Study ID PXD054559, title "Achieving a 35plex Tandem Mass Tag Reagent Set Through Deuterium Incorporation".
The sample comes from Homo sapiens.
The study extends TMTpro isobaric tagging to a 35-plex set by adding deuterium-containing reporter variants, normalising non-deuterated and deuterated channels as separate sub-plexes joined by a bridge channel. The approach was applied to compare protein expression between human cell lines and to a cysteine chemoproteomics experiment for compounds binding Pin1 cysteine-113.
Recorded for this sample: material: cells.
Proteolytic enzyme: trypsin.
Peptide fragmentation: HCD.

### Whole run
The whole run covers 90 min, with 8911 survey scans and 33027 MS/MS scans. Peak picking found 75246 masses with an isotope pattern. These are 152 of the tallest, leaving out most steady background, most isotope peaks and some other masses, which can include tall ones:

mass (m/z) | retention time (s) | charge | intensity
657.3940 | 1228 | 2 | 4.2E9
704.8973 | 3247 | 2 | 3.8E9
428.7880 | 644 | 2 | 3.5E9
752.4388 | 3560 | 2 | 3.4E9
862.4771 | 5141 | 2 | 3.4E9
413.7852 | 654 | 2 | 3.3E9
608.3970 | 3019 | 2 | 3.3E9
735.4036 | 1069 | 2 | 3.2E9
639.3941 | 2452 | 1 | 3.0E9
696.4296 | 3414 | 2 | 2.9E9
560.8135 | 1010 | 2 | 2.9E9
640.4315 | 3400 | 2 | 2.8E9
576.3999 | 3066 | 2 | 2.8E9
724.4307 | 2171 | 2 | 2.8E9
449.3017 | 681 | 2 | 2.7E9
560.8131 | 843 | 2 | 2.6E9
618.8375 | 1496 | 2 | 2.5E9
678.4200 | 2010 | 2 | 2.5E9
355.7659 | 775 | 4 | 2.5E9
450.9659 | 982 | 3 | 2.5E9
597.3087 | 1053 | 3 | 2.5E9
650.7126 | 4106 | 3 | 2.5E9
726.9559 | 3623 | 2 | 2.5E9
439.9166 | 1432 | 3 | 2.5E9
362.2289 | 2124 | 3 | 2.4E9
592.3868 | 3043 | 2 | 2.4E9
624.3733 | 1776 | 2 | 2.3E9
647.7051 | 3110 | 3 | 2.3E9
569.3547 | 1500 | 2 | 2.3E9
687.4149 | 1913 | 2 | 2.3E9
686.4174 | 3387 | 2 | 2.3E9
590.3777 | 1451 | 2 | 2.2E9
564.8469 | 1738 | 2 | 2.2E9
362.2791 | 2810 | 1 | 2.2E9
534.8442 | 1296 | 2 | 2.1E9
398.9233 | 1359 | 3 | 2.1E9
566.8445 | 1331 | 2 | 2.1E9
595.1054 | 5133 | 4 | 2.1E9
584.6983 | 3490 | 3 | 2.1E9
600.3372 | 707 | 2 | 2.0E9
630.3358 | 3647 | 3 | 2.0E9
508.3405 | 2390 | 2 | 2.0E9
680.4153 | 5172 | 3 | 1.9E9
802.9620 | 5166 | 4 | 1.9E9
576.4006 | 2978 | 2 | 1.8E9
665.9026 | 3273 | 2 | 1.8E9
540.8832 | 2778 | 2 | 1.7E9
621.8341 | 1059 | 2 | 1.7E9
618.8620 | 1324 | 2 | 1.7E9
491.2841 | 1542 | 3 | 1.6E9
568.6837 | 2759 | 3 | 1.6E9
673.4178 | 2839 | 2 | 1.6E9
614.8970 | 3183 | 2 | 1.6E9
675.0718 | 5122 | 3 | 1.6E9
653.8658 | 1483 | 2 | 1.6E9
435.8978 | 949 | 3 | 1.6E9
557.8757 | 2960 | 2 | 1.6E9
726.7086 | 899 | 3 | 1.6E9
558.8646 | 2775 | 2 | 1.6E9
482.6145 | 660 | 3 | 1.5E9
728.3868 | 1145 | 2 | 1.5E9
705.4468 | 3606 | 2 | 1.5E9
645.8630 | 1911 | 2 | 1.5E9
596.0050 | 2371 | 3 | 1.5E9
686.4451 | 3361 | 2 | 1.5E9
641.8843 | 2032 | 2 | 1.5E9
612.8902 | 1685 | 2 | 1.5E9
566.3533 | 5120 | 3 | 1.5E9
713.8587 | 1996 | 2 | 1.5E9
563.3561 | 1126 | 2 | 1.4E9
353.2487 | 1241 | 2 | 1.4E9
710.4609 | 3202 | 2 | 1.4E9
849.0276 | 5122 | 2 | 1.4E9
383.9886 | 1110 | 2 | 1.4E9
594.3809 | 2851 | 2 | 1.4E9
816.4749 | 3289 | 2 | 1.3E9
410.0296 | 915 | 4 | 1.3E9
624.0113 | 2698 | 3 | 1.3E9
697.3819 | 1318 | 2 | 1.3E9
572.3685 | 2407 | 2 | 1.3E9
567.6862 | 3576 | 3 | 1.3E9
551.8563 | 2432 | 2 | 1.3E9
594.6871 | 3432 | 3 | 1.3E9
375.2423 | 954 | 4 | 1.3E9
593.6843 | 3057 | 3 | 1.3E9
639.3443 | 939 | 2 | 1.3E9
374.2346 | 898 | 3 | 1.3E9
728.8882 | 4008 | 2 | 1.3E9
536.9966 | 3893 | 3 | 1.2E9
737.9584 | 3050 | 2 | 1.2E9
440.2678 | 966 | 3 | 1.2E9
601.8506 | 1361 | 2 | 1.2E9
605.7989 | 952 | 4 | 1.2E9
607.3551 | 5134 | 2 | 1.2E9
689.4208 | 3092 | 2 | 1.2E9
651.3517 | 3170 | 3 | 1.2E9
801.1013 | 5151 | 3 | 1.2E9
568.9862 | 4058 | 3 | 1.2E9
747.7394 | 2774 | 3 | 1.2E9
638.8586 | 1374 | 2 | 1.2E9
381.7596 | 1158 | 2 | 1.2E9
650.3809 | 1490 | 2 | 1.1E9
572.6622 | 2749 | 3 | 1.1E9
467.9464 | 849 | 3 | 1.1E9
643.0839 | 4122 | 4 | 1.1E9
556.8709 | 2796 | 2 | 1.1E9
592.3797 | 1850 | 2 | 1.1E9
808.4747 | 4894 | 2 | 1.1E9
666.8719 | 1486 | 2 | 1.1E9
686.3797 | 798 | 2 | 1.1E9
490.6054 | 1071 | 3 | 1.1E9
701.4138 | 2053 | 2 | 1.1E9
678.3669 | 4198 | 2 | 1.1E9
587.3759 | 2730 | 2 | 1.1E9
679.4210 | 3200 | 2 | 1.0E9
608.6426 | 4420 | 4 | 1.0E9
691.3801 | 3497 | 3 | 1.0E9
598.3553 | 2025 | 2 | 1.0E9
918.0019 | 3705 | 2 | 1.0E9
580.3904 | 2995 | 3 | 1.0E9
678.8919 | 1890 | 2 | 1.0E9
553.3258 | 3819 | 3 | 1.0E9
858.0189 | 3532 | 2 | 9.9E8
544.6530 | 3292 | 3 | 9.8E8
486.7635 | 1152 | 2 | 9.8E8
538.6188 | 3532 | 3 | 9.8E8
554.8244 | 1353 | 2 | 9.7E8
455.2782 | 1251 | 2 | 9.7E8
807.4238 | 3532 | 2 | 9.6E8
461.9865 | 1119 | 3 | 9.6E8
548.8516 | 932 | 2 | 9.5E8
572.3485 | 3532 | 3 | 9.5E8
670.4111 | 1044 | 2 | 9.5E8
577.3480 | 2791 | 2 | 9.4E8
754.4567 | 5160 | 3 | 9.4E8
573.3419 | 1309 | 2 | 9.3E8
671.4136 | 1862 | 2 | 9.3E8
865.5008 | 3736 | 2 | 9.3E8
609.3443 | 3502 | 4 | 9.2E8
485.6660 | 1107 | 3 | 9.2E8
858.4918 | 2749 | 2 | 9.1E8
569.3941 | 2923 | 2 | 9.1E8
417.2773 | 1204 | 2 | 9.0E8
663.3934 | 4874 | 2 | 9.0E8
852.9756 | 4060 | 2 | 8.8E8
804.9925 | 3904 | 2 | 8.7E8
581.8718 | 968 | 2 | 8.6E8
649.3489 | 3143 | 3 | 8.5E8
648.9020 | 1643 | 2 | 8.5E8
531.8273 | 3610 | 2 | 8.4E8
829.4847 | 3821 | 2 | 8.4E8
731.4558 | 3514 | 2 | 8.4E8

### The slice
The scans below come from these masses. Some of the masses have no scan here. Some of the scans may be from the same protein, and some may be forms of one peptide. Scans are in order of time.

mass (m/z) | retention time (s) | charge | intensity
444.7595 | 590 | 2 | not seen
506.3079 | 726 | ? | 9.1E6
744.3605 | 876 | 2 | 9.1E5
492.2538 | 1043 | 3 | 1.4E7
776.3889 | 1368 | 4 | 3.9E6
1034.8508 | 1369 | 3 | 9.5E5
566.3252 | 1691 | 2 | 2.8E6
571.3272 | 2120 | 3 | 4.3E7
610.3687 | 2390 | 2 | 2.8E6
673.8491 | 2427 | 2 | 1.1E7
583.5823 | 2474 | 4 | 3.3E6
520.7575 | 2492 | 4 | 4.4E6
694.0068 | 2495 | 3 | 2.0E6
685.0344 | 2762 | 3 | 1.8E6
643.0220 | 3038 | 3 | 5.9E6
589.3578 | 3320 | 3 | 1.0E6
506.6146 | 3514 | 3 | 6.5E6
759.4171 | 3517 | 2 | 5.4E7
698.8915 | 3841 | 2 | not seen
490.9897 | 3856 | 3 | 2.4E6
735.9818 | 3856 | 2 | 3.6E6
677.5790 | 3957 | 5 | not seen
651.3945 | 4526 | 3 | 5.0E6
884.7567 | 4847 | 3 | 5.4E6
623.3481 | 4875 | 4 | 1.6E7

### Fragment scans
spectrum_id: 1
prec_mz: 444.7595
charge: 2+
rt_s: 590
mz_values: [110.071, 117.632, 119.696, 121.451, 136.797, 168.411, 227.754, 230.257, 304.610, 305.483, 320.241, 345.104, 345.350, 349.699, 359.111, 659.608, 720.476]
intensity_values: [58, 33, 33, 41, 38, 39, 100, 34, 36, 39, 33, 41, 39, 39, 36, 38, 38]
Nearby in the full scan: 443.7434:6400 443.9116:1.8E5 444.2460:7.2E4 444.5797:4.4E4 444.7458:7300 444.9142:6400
Assignments: no assignments
Best candidate: unidentified

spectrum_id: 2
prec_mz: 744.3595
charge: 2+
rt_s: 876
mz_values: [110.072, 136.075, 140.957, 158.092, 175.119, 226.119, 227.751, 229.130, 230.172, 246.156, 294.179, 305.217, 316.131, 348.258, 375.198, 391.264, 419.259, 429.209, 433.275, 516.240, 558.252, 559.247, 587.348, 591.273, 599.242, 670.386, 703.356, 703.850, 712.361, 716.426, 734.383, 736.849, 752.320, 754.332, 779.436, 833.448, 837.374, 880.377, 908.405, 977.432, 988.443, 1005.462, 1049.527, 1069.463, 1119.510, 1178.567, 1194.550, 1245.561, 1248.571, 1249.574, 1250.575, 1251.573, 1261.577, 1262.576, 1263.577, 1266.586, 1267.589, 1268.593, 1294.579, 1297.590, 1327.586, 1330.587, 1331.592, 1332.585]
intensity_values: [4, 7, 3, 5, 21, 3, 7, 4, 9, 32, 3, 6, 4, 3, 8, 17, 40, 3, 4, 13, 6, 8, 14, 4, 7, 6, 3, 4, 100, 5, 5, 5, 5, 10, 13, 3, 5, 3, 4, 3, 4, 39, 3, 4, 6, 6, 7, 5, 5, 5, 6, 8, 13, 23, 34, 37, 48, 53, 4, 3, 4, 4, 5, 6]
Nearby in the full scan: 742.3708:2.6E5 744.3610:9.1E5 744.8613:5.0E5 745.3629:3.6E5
Assignments: Imm-Y at 136.08 | y1-NH3 at 158.09 | y1 at 175.12 | y2-NH3 at 229.13 | y2 at 246.16 | whole tag at 305.22 | PAM[+15.9949] internal at 316.13 | y3 at 375.20 | a1 at 391.26 | b1 at 419.26 | b3 at 587.35 | y5 at 591.27 | b4-CH4SO at 670.39 | parent-CH4SO++ at 712.36 | b4 at 734.38 | y6 at 754.33 | b5-CH4SO at 833.45 | y7-CH4SO at 837.37 | y8-CH4SO at 908.41 | y9-CH4SO at 1005.46 | b7-CH4SO at 1049.53 | y9 at 1069.46 | b8-CH4SO at 1178.57
Best candidate: [+304.2071]-NPAM[+15.9949]YSEEAR
Conf.: 99%
Other contenders: none
Protein: E3 ubiquitin-protein ligase XIAP (XIAP, P98170)

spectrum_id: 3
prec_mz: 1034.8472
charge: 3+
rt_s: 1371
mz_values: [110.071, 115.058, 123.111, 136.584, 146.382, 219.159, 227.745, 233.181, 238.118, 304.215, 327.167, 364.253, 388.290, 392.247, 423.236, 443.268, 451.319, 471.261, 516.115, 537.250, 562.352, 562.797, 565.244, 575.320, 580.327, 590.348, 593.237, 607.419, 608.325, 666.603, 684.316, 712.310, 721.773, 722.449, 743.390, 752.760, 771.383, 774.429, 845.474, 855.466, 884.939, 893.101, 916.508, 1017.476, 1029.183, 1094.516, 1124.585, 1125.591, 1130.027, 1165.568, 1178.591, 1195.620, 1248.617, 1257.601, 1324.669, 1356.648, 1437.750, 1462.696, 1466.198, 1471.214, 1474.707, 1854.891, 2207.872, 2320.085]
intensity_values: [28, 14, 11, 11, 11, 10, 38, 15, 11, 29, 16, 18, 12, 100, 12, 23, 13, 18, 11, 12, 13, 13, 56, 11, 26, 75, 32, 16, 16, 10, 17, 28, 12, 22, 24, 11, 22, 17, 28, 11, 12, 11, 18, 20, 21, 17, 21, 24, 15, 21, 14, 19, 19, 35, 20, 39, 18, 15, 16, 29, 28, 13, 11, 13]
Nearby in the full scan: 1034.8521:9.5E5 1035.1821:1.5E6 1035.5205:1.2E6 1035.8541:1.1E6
Assignments: y2++ at 304.22 | PSAA internal at 327.17 | a1 at 364.25 | b1 at 392.25 | y1 at 451.32 | a3 at 562.35 | y7++ at 562.80 | b3 at 590.35 | y2 at 607.42 | y3 at 722.45 | b5 at 774.43 | b6 at 845.47 | b7 at 916.51 | parent-NH3+++ at 1029.18 | y7 at 1124.59 | y7 13C at 1125.59 | y8-NH3 at 1178.59 | y8 at 1195.62 | y9 at 1324.67 | y10 at 1437.75 | y14 at 1854.89
Best candidate: [+304.2071]-SPTPSAASSSASNSELEAGSEEDRK[+304.2071]
Conf.: 99%
Other contenders: none
Protein: Protein phosphatase Slingshot homolog 1 (SSH1, Q8WYL5)

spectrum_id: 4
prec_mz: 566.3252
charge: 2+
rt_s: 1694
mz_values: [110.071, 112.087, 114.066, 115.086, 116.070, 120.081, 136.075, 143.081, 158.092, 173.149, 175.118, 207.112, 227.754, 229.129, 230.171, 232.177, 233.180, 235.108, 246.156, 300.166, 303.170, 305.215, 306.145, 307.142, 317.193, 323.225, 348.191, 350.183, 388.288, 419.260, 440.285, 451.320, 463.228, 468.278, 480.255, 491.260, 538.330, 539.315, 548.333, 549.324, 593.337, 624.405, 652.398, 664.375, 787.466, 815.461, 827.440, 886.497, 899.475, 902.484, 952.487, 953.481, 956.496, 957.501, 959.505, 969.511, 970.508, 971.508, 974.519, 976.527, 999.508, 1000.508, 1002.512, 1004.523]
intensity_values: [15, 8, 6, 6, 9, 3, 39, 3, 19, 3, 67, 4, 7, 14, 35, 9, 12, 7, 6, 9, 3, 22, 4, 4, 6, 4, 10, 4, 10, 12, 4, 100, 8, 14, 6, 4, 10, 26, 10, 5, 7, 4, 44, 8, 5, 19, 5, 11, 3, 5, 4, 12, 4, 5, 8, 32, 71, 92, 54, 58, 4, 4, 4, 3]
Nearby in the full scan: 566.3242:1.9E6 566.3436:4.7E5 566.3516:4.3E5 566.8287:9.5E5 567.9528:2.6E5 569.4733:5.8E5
Assignments: Imm-R-NH3 at 112.09 | Imm-Y at 136.08 | y1-NH3 at 158.09 | y1 at 175.12 | y2-NH3 at 229.13 | y2 at 246.16 | y3-NH3 at 300.17 | whole tag at 305.22 | YAA internal at 306.15 | y3 at 317.19 | ALY internal at 348.19 | a1 at 440.29 | y4-NH3 at 463.23 | b1 at 468.28 | y4 at 480.26 | b2 at 539.32 | y5 at 593.34 | a3 at 624.41 | b3 at 652.40 | y6 at 664.38 | a4 at 787.47 | b4 at 815.46 | b5 at 886.50
Best candidate: [+304.2071]-YALYAAR
Conf.: 99%
Other contenders: none
Protein: Ubiquitin carboxyl-terminal hydrolase 42 (USP42, Q9H9J4)

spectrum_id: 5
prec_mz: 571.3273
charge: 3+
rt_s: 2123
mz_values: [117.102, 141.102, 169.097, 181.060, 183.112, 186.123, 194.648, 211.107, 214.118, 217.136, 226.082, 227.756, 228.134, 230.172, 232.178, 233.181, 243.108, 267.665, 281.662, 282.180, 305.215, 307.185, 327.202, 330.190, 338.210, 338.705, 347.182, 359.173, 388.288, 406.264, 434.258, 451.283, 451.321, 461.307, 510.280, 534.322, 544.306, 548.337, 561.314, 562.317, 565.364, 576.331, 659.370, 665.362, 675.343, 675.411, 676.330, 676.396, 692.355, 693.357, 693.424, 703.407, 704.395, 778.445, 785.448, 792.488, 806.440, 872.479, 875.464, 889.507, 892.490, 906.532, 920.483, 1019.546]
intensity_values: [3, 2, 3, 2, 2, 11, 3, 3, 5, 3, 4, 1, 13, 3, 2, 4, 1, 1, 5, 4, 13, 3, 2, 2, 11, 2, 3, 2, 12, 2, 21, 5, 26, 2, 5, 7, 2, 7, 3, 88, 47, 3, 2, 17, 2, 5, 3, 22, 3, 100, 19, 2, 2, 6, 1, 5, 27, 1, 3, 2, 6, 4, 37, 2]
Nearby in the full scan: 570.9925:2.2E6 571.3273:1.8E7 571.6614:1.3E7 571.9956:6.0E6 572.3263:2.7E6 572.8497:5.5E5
Assignments: no assignments
Best candidate: no reliable match

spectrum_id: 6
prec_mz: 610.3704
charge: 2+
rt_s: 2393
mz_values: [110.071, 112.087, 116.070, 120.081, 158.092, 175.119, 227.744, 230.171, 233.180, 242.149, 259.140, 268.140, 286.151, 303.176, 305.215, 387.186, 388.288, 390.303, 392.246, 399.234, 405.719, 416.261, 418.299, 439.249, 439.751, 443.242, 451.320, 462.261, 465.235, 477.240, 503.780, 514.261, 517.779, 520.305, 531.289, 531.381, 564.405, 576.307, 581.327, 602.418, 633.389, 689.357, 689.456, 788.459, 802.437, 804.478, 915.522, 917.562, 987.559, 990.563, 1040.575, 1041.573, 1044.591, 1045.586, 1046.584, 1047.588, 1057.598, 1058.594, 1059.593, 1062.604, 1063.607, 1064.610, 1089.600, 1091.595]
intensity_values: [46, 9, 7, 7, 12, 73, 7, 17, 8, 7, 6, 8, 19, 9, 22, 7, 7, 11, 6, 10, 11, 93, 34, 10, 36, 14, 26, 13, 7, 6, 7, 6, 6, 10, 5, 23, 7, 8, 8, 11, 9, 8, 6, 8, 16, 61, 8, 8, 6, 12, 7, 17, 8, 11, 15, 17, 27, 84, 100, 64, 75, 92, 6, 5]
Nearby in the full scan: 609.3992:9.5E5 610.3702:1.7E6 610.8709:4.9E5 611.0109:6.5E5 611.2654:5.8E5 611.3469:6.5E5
Assignments: Imm-R-NH3 at 112.09 | y1-NH3 at 158.09 | y1 at 175.12 | y2-NH3 at 286.15 | y2 at 303.18 | whole tag at 305.22 | LASD internal at 387.19 | a1 at 390.30 | y3-NH3 at 399.23 | y3 at 416.26 | b1 at 418.30 | y4-NH3 at 514.26 | y4 at 531.29 | b2 at 531.38 | b3 at 602.42 | y6 at 689.36 | b4 at 689.46 | y7 at 802.44 | b5 at 804.48 | b6 at 917.56
Best candidate: [+304.2071]-LLASDLQR
Conf.: 99%
Other contenders: none
Protein: Borealin (CDCA8, Q53HL2)

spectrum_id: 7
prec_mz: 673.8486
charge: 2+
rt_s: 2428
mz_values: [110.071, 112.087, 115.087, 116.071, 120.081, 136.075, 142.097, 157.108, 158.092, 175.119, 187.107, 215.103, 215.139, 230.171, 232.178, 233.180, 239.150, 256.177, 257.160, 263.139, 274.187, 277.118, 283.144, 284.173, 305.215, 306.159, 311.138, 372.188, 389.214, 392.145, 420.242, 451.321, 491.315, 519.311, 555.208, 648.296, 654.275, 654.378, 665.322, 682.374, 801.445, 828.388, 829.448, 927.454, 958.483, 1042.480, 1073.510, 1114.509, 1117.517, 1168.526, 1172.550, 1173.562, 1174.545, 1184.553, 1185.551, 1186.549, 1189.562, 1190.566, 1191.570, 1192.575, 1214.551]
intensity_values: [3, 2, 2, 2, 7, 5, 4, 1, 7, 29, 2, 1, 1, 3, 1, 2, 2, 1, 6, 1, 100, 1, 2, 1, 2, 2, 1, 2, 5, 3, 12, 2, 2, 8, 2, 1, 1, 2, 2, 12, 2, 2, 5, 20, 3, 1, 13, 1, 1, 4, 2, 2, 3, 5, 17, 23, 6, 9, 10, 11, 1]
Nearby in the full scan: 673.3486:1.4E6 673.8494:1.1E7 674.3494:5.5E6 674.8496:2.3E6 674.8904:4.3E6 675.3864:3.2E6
Assignments: Imm-R-NH3 at 112.09 | Imm-F at 120.08 | Imm-Y at 136.08 | y1-H2O at 157.11 | y1-NH3 at 158.09 | y1 at 175.12 | DV-CO internal at 187.11 | DV internal at 215.10 | y2-H2O at 256.18 | y2-NH3 at 257.16 | VY internal at 263.14 | y2 at 274.19 | FE internal at 277.12 | YF-CO internal at 283.14 | whole tag at 305.22 | YF internal at 311.14 | y3-NH3 at 372.19 | y3 at 389.21 | FED internal at 392.15 | b1 at 420.24 | a2 at 491.32 | b2 at 519.31 | YFED internal at 555.21 | y5-NH3 at 648.30 | a3 at 654.38 | y5 at 665.32 | b3 at 682.37 | a4 at 801.45 | y6 at 828.39 | b4 at 829.45 | y7 at 927.45 | b5 at 958.48 | b6 at 1073.51
Best candidate: [+304.2071]-DVYFEDVR
Conf.: 99%
Other contenders: none
Protein: Eukaryotic elongation factor 2 kinase (EEF2K, O00418)

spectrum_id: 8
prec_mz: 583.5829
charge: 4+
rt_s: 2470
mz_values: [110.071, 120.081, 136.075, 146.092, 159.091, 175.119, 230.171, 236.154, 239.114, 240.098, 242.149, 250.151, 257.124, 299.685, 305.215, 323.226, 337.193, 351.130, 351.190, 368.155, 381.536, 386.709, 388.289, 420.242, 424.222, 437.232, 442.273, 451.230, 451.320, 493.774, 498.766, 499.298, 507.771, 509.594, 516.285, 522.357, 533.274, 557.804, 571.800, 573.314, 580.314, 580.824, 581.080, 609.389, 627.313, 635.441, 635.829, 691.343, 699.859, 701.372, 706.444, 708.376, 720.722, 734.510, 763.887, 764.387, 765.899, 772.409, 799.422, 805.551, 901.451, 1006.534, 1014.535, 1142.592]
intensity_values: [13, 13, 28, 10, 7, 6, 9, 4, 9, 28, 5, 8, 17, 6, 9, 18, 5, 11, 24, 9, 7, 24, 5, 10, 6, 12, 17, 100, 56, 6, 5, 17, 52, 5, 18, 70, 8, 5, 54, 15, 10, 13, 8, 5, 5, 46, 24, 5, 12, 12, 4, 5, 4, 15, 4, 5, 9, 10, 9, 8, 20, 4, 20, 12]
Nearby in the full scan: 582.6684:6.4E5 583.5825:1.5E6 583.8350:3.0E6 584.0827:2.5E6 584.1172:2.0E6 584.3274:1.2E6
Assignments: Imm-H at 110.07 | LQ internal at 242.15 | QQ internal at 257.12 | whole tag at 305.22 | b3++ at 351.19 | b4++ at 386.71 | b1 at 442.27 | b5++ at 451.23 | y1 at 451.32 | b6-H2O++ at 498.77 | b6++ at 507.77 | y2 at 522.36 | b7++ at 571.80 | b2 at 573.31 | b8-NH3++ at 627.31 | y3 at 635.44 | b8++ at 635.83 | b9-NH3++ at 691.34 | b9++ at 699.86 | b3 at 701.37 | y4 at 734.51 | b10++ at 763.89 | b10++ 13C at 764.39 | b4 at 772.41 | y5 at 805.55 | b5 at 901.45 | b6 at 1014.54 | b7 at 1142.59
Best candidate: [+304.2071]-HMQAELQQQQAVLAK[+304.2071]
Conf.: 99%
Other contenders: none
Protein: Sperm-associated antigen 5 (SPAG5, Q96R06)

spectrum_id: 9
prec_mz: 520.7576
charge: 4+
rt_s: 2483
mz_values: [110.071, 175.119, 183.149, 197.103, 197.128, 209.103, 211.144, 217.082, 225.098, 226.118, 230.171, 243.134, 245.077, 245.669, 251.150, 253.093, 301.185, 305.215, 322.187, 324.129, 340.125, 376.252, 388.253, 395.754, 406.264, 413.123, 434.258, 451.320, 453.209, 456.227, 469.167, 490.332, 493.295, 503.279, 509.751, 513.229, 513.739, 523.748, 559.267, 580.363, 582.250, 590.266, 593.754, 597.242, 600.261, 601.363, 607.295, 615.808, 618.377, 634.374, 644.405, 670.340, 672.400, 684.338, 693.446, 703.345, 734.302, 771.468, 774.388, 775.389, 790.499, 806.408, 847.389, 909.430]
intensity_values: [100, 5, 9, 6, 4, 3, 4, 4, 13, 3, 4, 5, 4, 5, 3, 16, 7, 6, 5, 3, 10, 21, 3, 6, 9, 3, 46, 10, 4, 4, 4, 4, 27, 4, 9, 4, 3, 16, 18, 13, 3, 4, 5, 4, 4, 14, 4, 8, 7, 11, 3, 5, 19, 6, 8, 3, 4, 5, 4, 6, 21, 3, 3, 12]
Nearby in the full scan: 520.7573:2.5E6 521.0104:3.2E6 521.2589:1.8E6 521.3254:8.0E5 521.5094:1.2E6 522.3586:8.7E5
Assignments: Imm-H at 110.07 | SH-CO internal at 197.10 | HA internal at 209.10 | DE-CO internal at 217.08 | SH internal at 225.10 | y2-H2O at 243.13 | DE internal at 245.08 | LH internal at 251.15 | DH internal at 253.09 | whole tag at 305.22 | HAL internal at 322.19 | DHA internal at 324.13 | SHD internal at 340.13 | b1 at 406.26 | C[+57.0215]DH internal at 413.12 | ISHD internal at 453.21 | SHDE internal at 469.17 | a2 at 493.30 | b2-H2O at 503.28 | y4 at 513.23 | b6++ at 523.75 | b7++ at 559.27 | y5-H2O at 582.25 | y5 at 600.26 | b13+++ at 607.30 | b8++ at 615.81 | b3 at 634.37 | b9++ at 684.34 | b11-H2O++ at 775.39 | b5 at 909.43
Best candidate: [+304.2071]-TDLC[+57.0215]DHALHISHDEL
Conf.: 99%
Other contenders: none
Protein: Protein canopy homolog 2 (CNPY2, Q9Y2B0)

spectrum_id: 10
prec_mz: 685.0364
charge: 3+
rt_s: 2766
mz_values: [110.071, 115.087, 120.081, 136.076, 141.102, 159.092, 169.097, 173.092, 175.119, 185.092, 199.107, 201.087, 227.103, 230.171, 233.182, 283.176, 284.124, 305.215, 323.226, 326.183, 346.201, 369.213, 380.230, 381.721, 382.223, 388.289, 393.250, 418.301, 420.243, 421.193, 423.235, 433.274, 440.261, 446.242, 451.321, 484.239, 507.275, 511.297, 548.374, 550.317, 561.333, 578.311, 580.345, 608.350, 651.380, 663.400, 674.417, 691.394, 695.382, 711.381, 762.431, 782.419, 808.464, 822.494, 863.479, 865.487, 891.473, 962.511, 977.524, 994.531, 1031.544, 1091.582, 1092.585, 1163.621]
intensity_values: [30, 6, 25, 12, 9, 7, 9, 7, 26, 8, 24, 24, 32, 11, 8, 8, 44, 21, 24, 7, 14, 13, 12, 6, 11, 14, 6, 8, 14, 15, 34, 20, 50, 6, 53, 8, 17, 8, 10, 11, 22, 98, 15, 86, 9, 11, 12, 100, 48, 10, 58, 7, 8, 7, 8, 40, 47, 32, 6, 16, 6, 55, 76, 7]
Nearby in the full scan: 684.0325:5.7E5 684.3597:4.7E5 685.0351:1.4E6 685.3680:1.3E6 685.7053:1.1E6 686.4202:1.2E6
Assignments: AP-CO internal at 141.10 | AP internal at 169.10 | AE-CO internal at 173.09 | y1 at 175.12 | SP internal at 185.09 | PE-CO internal at 199.11 | AE internal at 201.09 | PE internal at 227.10 | PEG internal at 284.12 | whole tag at 305.22 | y3-NH3 at 326.18 | LSPA internal at 369.21 | b1 at 420.24 | y4-NH3 at 423.24 | y4 at 440.26 | PEGLS internal at 484.24 | b2 at 507.28 | y5 at 511.30 | a3 at 550.32 | b3 at 578.31 | y6 at 608.35 | a4 at 663.40 | b4 at 691.39 | y7 at 695.38 | b5 at 762.43 | y8 at 808.46 | a6 at 863.48 | y9 at 865.49 | b6 at 891.47 | b7 at 962.51 | y10 at 994.53 | y11 at 1091.58
Best candidate: [+304.2071]-DSALAEAPEGLSPAPPAR
Conf.: 99%
Other contenders: none
Protein: Ubiquitin carboxyl-terminal hydrolase 42 (USP42, Q9H9J4)

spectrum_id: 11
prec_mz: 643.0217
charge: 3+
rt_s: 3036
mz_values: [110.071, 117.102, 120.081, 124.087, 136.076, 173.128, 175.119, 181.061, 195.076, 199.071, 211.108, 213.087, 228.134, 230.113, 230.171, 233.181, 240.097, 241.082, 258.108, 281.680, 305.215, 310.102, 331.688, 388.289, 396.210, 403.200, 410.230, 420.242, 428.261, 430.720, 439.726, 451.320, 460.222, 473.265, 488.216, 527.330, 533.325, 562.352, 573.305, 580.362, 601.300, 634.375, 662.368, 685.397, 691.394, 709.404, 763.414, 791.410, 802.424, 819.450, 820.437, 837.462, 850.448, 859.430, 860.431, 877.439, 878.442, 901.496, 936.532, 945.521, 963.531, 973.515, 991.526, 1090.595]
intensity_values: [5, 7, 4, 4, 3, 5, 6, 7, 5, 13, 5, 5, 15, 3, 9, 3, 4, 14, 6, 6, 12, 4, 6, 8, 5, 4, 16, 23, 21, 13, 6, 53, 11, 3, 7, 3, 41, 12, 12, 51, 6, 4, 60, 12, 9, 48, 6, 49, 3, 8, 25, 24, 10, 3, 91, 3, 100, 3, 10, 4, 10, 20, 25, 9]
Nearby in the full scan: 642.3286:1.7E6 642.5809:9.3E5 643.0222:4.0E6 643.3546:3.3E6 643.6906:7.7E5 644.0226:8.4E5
Assignments: VQ internal at 228.13 | QE-CO internal at 230.11 | QE-H2O internal at 240.10 | QE internal at 258.11 | y2-H2O++ at 281.68 | whole tag at 305.22 | y4-H2O++ at 410.23 | b1 at 420.24 | y1 at 451.32 | b2 at 533.33 | y2-H2O at 562.35 | y2 at 580.36 | a3 at 634.38 | b3 at 662.37 | y3-H2O at 691.39 | y3 at 709.40 | a4 at 763.41 | b4 at 791.41 | y4-H2O at 819.45 | y4-NH3 at 820.44 | y4 at 837.46 | a5 at 850.45 | b5-H2O at 860.43 | b5 at 878.44 | y5 at 936.53 | a6 at 963.53 | b6-H2O at 973.52 | b6 at 991.53 | b7 at 1090.60
Best candidate: [+304.2071]-DLEESIVQEEK[+304.2071]
Conf.: 99%
Other contenders: none
Protein: TBC1 domain family member 2B (TBC1D2B, Q9UPU7)

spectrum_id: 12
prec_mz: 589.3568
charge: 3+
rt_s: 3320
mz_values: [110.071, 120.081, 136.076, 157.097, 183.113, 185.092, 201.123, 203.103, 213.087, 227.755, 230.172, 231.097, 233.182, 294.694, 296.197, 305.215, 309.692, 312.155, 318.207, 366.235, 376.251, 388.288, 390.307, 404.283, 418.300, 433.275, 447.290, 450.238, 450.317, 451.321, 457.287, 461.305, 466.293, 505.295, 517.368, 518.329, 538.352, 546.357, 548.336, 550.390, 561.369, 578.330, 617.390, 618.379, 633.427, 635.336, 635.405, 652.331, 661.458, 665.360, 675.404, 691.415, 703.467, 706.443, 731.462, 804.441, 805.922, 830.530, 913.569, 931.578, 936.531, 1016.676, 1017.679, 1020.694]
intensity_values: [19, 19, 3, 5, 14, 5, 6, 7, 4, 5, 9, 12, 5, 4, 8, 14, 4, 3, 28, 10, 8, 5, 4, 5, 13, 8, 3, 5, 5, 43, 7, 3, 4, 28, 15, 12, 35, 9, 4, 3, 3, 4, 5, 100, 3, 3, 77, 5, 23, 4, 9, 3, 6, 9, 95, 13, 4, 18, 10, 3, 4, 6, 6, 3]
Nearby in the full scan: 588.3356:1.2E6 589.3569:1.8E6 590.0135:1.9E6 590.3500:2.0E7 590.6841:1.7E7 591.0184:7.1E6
Assignments: PS-CO internal at 157.10 | VT-H2O internal at 183.11 | PS internal at 185.09 | VT internal at 201.12 | TE-CO internal at 203.10 | TE-H2O internal at 213.09 | TE internal at 231.10 | whole tag at 305.22 | y3-NH3++ at 309.69 | y3++ at 318.21 | b1 at 376.25 | y1 at 451.32 | b2 at 505.30 | y2 at 538.35 | y3-H2O at 617.39 | b3 at 618.38 | y3 at 635.41 | a4 at 703.47 | y4 at 706.44 | b4 at 731.46 | b5 at 830.53 | b6-H2O at 913.57 | b6 at 931.58 | y6 at 936.53
Best candidate: [+304.2071]-AELLVTEAPSK[+304.2071]
Conf.: 99%
Other contenders: none
Protein: Basement membrane-specific heparan sulfate proteoglycan core protein (HSPG2, P98160)

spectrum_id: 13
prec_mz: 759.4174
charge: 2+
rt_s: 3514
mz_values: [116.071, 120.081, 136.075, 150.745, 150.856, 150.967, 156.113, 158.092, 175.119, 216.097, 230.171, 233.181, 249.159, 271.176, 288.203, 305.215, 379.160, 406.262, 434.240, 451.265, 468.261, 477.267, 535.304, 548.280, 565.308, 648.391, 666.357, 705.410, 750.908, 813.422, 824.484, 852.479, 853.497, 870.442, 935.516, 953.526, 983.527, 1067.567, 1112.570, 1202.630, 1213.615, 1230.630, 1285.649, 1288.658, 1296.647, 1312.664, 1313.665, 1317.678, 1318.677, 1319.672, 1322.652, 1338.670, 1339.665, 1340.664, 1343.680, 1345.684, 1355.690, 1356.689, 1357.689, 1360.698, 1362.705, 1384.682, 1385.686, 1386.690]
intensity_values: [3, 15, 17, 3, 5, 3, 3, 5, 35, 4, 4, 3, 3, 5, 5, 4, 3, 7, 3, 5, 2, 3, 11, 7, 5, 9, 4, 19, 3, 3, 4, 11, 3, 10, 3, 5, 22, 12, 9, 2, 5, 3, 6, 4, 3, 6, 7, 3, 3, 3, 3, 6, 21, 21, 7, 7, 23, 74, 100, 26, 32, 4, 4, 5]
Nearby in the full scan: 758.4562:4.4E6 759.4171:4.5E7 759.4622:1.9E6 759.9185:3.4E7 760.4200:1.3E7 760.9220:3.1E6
Assignments: Imm-F at 120.08 | Imm-Y at 136.08 | y1-NH3 at 158.09 | y1 at 175.12 | y2-NH3 at 271.18 | y2 at 288.20 | whole tag at 305.22 | TNY internal at 379.16 | b1 at 406.26 | y3-NH3 at 434.24 | y3 at 451.27 | b2 at 535.30 | y4-NH3 at 548.28 | y4 at 565.31 | b3 at 648.39 | y5 at 666.36 | b4 at 705.41 | parent-NH3++ at 750.91 | y6 at 813.42 | a5 at 824.48 | b5 at 852.48 | y7 at 870.44 | b6-H2O at 935.52 | b6 at 953.53 | y8 at 983.53 | b7 at 1067.57 | y9 at 1112.57 | a8 at 1202.63 | b8-NH3 at 1213.62 | b8 at 1230.63
Best candidate: [+304.2071]-TELGFTNYIR
Conf.: 99%
Other contenders: none
Protein: Protein disulfide-isomerase A5 (PDIA5, Q14554)

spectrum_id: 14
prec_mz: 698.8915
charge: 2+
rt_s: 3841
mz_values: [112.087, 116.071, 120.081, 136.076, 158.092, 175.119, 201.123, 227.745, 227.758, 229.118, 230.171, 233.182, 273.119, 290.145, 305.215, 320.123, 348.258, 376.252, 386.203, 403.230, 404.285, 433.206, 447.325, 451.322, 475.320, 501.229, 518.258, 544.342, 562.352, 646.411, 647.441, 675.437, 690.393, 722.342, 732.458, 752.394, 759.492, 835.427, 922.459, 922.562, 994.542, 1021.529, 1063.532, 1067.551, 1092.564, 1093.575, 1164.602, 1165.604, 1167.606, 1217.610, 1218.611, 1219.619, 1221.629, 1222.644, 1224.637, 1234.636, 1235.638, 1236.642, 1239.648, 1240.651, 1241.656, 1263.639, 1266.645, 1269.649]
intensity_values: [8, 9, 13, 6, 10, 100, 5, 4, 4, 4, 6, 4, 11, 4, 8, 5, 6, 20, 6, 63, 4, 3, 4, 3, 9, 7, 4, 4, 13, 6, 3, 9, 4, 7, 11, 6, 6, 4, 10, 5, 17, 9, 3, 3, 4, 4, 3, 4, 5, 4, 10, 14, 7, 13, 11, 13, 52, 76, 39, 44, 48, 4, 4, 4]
Assignments: Imm-R-NH3 at 112.09 | Imm-F at 120.08 | y1-NH3 at 158.09 | y1 at 175.12 | SL internal at 201.12 | DL internal at 229.12 | y2-NH3 at 273.12 | y2 at 290.15 | whole tag at 305.22 | GFD internal at 320.12 | a1 at 348.26 | b1 at 376.25 | y3-NH3 at 386.20 | y3 at 403.23 | LGFD internal at 433.21 | a2 at 447.33 | b2 at 475.32 | y4-NH3 at 501.23 | y4 at 518.26 | b3-H2O at 544.34 | b3 at 562.35 | a4 at 647.44 | b4 at 675.44 | y6 at 722.34 | b5 at 732.46 | y7 at 835.43 | y8 at 922.46 | b7 at 994.54 | y9 at 1021.53
Best candidate: [+304.2071]-AVSLGFDLDR
Conf.: 99%
Other contenders: none
Protein: Protein-serine O-palmitoleoyltransferase porcupine (PORCN, Q9H237)

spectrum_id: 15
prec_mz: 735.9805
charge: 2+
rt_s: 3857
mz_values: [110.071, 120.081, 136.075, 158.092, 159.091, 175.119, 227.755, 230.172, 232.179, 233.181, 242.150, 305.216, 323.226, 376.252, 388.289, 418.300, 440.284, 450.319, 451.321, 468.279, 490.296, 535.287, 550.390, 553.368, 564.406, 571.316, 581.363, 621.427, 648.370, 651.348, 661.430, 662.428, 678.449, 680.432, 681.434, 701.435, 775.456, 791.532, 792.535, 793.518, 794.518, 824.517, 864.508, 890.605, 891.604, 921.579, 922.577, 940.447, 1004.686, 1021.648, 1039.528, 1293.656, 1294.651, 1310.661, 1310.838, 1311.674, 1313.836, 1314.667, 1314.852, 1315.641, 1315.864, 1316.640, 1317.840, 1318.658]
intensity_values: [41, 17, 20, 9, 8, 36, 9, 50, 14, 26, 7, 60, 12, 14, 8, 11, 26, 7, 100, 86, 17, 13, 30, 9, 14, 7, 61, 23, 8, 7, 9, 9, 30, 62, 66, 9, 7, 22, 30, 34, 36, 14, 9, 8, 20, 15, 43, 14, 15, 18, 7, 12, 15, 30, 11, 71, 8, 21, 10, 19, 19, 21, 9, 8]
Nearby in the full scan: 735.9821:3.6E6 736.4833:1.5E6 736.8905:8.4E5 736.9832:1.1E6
Assignments: Imm-Y at 136.08 | whole tag at 305.22 | a1 at 440.28 | y1 at 451.32 | b1 at 468.28 | y2 at 550.39 | a2 at 553.37 | b2 at 581.36 | y3 at 678.45 | b3 at 680.43 | y4 at 791.53 | b4 at 793.52 | y5 at 890.61 | b5 at 921.58
Best candidate: [+304.2071]-YIVIQVK[+304.2071]
Conf.: 99%
Other contenders: none
Protein: Ral GTPase-activating protein subunit alpha-1 (RALGAPA1, Q6GYQ0)

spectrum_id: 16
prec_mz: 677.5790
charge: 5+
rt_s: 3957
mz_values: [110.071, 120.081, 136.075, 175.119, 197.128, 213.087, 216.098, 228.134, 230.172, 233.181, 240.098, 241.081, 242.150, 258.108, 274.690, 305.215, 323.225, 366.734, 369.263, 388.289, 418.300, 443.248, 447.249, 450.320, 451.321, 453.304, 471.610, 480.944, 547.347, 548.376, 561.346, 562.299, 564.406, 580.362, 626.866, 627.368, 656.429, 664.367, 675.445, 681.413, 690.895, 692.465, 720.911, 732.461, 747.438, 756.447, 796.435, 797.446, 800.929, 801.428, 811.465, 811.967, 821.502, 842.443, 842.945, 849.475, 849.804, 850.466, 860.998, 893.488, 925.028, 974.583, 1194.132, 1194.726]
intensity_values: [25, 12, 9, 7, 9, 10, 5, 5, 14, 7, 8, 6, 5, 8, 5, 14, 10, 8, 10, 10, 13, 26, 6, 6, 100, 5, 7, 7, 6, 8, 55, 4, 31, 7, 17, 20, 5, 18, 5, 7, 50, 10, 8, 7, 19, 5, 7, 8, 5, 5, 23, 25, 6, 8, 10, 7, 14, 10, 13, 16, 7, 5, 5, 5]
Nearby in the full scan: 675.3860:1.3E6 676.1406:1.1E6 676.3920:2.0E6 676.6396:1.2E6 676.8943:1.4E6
Assignments: QS internal at 216.10 | QV internal at 228.13 | QE-H2O internal at 240.10 | QL internal at 242.15 | QE internal at 258.11 | whole tag at 305.22 | b1++ at 369.26 | y1 at 451.32 | b3++ at 453.30 | b5++ at 561.35 | y2 at 564.41 | b6++ at 626.87 | b6++ 13C at 627.37 | b7++ at 690.90 | y3 at 692.47 | b8++ at 747.44 | b9++ at 811.47 | b9++ 13C at 811.97 | y4 at 821.50 | b10++ at 861.00 | b11++ at 925.03
Best candidate: [+304.2071]-K[+304.2071]PASEMQLQVQSQQEELEQLK[+304.2071]
Conf.: 99%
Other contenders: none
Protein: TBC1 domain family member 2B (TBC1D2B, Q9UPU7)

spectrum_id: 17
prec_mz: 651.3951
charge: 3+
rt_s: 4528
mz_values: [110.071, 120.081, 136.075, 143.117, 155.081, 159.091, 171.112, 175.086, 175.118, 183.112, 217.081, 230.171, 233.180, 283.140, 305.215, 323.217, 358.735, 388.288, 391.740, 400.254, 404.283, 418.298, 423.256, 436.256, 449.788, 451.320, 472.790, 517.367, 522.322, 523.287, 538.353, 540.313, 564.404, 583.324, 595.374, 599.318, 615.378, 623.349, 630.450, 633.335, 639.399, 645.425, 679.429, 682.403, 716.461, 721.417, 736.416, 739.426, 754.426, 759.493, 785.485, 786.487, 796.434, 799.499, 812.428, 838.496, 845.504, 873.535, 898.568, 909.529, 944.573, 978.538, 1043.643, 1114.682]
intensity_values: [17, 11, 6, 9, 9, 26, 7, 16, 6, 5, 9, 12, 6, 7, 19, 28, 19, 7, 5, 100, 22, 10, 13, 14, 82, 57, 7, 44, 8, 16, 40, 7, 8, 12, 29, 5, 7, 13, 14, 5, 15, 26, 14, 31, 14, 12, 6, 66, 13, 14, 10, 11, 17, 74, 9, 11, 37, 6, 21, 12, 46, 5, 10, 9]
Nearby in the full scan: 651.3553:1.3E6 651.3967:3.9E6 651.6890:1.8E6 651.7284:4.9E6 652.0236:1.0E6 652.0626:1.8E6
Assignments: whole tag at 305.22 | b1 at 418.30 | y1 at 451.32 | b2 at 517.37 | y7++ at 540.31 | y2 at 564.40 | b3 at 630.45 | y3 at 679.43 | b4 at 759.49 | b5 at 873.54 | b6 at 944.57
Best candidate: [+304.2071]-IVIENAESIDLK[+304.2071]
Conf.: 90%
Other contenders: none
Protein: Ral GTPase-activating protein subunit alpha-1 (RALGAPA1, Q6GYQ0)

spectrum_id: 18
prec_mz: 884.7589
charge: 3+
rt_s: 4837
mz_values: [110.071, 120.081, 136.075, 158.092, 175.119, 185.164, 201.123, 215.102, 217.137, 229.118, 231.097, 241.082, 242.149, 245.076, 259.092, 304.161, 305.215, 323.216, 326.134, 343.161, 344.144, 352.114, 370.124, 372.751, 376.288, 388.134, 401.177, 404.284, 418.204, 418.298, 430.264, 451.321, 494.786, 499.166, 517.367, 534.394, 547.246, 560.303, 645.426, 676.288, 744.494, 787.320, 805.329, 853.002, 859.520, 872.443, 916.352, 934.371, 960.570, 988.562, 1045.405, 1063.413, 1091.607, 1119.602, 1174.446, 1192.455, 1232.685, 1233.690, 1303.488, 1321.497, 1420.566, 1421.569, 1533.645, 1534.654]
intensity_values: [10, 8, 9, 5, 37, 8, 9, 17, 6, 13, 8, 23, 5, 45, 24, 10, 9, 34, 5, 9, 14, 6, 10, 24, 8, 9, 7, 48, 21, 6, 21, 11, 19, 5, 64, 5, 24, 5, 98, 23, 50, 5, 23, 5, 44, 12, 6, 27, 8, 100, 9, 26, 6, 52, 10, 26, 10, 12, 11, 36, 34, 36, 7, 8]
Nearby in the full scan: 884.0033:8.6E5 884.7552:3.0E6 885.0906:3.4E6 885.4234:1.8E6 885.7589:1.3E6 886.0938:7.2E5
Assignments: y1-NH3 at 158.09 | y1 at 175.12 | VE-CO internal at 201.12 | VD internal at 215.10 | VE internal at 229.12 | EE-CO internal at 231.10 | EE-H2O internal at 241.08 | IQ internal at 242.15 | DE internal at 245.08 | EE internal at 259.09 | y2 at 304.16 | whole tag at 305.22 | VDE-H2O internal at 326.13 | QVD internal at 343.16 | VDE internal at 344.14 | EEE-H2O internal at 370.12 | a1 at 376.29 | EEE internal at 388.13 | y3-NH3 at 401.18 | b1 at 404.28 | y3 at 418.20 | b2 at 517.37 | y4 at 547.25 | b3 at 645.43 | y5 at 676.29 | b4 at 744.49 | y6-H2O at 787.32 | y6 at 805.33 | b5 at 859.52 | y7 at 934.37 | a6 at 960.57 | b6 at 988.56 | y8-H2O at 1045.41 | y8 at 1063.41 | a7 at 1091.61 | b7 at 1119.60 | y9-H2O at 1174.45 | y9 at 1192.46 | b8 at 1232.69 | b8 13C at 1233.69 | y10-H2O at 1303.49 | y10 at 1321.50 | y11 at 1420.57 | y11 13C at 1421.57 | y12 at 1533.65 | y12 13C at 1534.65
Best candidate: [+304.2071]-VIQVDEMIVEEEEEEENER
Conf.: 99%
Other contenders: none
Protein: Borealin (CDCA8, Q53HL2)

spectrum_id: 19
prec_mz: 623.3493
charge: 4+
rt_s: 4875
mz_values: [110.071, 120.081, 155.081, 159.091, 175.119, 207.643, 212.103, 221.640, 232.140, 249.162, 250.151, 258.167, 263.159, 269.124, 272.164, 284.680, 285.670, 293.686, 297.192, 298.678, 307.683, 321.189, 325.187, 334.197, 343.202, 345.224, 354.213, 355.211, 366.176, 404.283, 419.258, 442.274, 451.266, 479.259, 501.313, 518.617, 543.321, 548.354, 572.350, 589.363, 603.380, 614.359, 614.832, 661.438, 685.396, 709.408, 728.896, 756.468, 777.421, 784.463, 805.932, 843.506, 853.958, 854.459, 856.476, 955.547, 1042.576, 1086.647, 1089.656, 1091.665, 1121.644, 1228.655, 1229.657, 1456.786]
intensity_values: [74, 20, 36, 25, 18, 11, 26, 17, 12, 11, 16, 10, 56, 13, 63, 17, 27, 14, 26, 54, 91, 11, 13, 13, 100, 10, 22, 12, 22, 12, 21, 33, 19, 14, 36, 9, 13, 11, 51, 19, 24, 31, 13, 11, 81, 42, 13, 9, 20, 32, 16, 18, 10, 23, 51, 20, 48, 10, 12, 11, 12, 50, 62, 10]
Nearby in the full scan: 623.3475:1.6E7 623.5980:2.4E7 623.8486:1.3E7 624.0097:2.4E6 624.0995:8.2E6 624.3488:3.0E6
Assignments: Imm-H at 110.07 | Imm-F at 120.08 | PG internal at 155.08 | Imm-W at 159.09 | y1 at 175.12 | GPG internal at 212.10 | b1++ at 221.64 | y2 at 232.14 | b2-H2O++ at 263.16 | GPGG internal at 269.12 | b2++ at 272.16 | b3-H2O++ at 298.68 | b3++ at 307.68 | AVPG internal at 325.19 | b4-H2O++ at 334.20 | b4++ at 343.20 | y3 at 345.22 | y7++ at 355.21 | PGPGG internal at 366.18 | b1 at 442.27 | PGPGGI internal at 479.26 | y5 at 501.31 | b2 at 543.32 | y6 at 572.35 | b3 at 614.36 | y11++ at 614.83 | b4 at 685.40 | y7 at 709.41 | a5 at 756.47 | b5 at 784.46 | y17++ at 853.96 | y8 at 856.48 | y9 at 955.55 | y10 at 1042.58 | y11 at 1228.66 | y11 13C at 1229.66
Best candidate: [+304.2071]-HTAAVPGPGGIWSVFHAGVIGR
Conf.: 99%
Other contenders: none
Protein: Integrator complex subunit 5 (INTS5, Q6P9B9)

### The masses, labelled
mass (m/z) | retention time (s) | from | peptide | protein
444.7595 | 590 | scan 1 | unknown | -
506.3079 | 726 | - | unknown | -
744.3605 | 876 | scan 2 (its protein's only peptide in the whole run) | [+304.2071]-NPAM[+15.9949]YSEEAR | XIAP (rests on one peptide)
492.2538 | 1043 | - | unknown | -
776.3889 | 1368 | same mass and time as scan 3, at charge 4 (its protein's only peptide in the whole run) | [+304.2071]-SPTPSAASSSASNSELEAGSEEDRK[+304.2071] | SSH1 (rests on one peptide)
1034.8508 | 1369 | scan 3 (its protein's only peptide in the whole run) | [+304.2071]-SPTPSAASSSASNSELEAGSEEDRK[+304.2071] | SSH1 (rests on one peptide)
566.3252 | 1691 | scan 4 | [+304.2071]-YALYAAR | USP42
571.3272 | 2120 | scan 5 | unknown | -
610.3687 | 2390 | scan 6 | [+304.2071]-LLASDLQR | CDCA8
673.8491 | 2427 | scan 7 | [+304.2071]-DVYFEDVR | EEF2K
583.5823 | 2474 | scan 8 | [+304.2071]-HMQAELQQQQAVLAK[+304.2071] | SPAG5
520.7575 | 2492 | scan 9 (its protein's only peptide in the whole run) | [+304.2071]-TDLC[+57.0215]DHALHISHDEL | CNPY2 (rests on one peptide)
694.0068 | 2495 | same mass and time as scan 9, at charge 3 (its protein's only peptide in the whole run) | [+304.2071]-TDLC[+57.0215]DHALHISHDEL | CNPY2 (rests on one peptide)
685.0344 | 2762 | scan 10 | [+304.2071]-DSALAEAPEGLSPAPPAR | USP42
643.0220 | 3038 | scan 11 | [+304.2071]-DLEESIVQEEK[+304.2071] | TBC1D2B
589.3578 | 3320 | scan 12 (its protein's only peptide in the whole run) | [+304.2071]-AELLVTEAPSK[+304.2071] | HSPG2 (rests on one peptide)
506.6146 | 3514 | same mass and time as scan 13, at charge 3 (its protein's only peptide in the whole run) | [+304.2071]-TELGFTNYIR | PDIA5 (rests on one peptide)
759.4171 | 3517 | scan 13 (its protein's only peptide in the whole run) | [+304.2071]-TELGFTNYIR | PDIA5 (rests on one peptide)
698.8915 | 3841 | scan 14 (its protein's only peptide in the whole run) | [+304.2071]-AVSLGFDLDR | PORCN (rests on one peptide)
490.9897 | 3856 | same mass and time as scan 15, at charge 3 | [+304.2071]-YIVIQVK[+304.2071] | RALGAPA1
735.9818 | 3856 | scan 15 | [+304.2071]-YIVIQVK[+304.2071] | RALGAPA1
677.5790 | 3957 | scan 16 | [+304.2071]-K[+304.2071]PASEMQLQVQSQQEELEQLK[+304.2071] | TBC1D2B
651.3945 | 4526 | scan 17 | [+304.2071]-IVIENAESIDLK[+304.2071] | RALGAPA1
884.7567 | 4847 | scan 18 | [+304.2071]-VIQVDEMIVEEEEEEENER | CDCA8
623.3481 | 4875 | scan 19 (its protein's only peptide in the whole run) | [+304.2071]-HTAAVPGPGGIWSVFHAGVIGR | INTS5 (rests on one peptide)

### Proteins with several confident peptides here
- Scans 4 and 10: 2 peptides of Ubiquitin carboxyl-terminal hydrolase 42 (USP42, Q9H9J4). These scans cover residues 845-862 and 1066-1072 of its 1324 residues.
- Scans 6 and 18: 2 peptides of Borealin (CDCA8, Q53HL2). These scans cover residues 116-134 and 241-248 of its 280 residues.
- Scans 11 and 16: 2 peptides of TBC1 domain family member 2B (TBC1D2B, Q9UPU7). These scans cover residues 263-273 and 335-355 of its 963 residues.
- Scans 15 and 17: 2 peptides of Ral GTPase-activating protein subunit alpha-1 (RALGAPA1, Q6GYQ0). These scans cover residues 33-44 and 217-223 of its 2036 residues.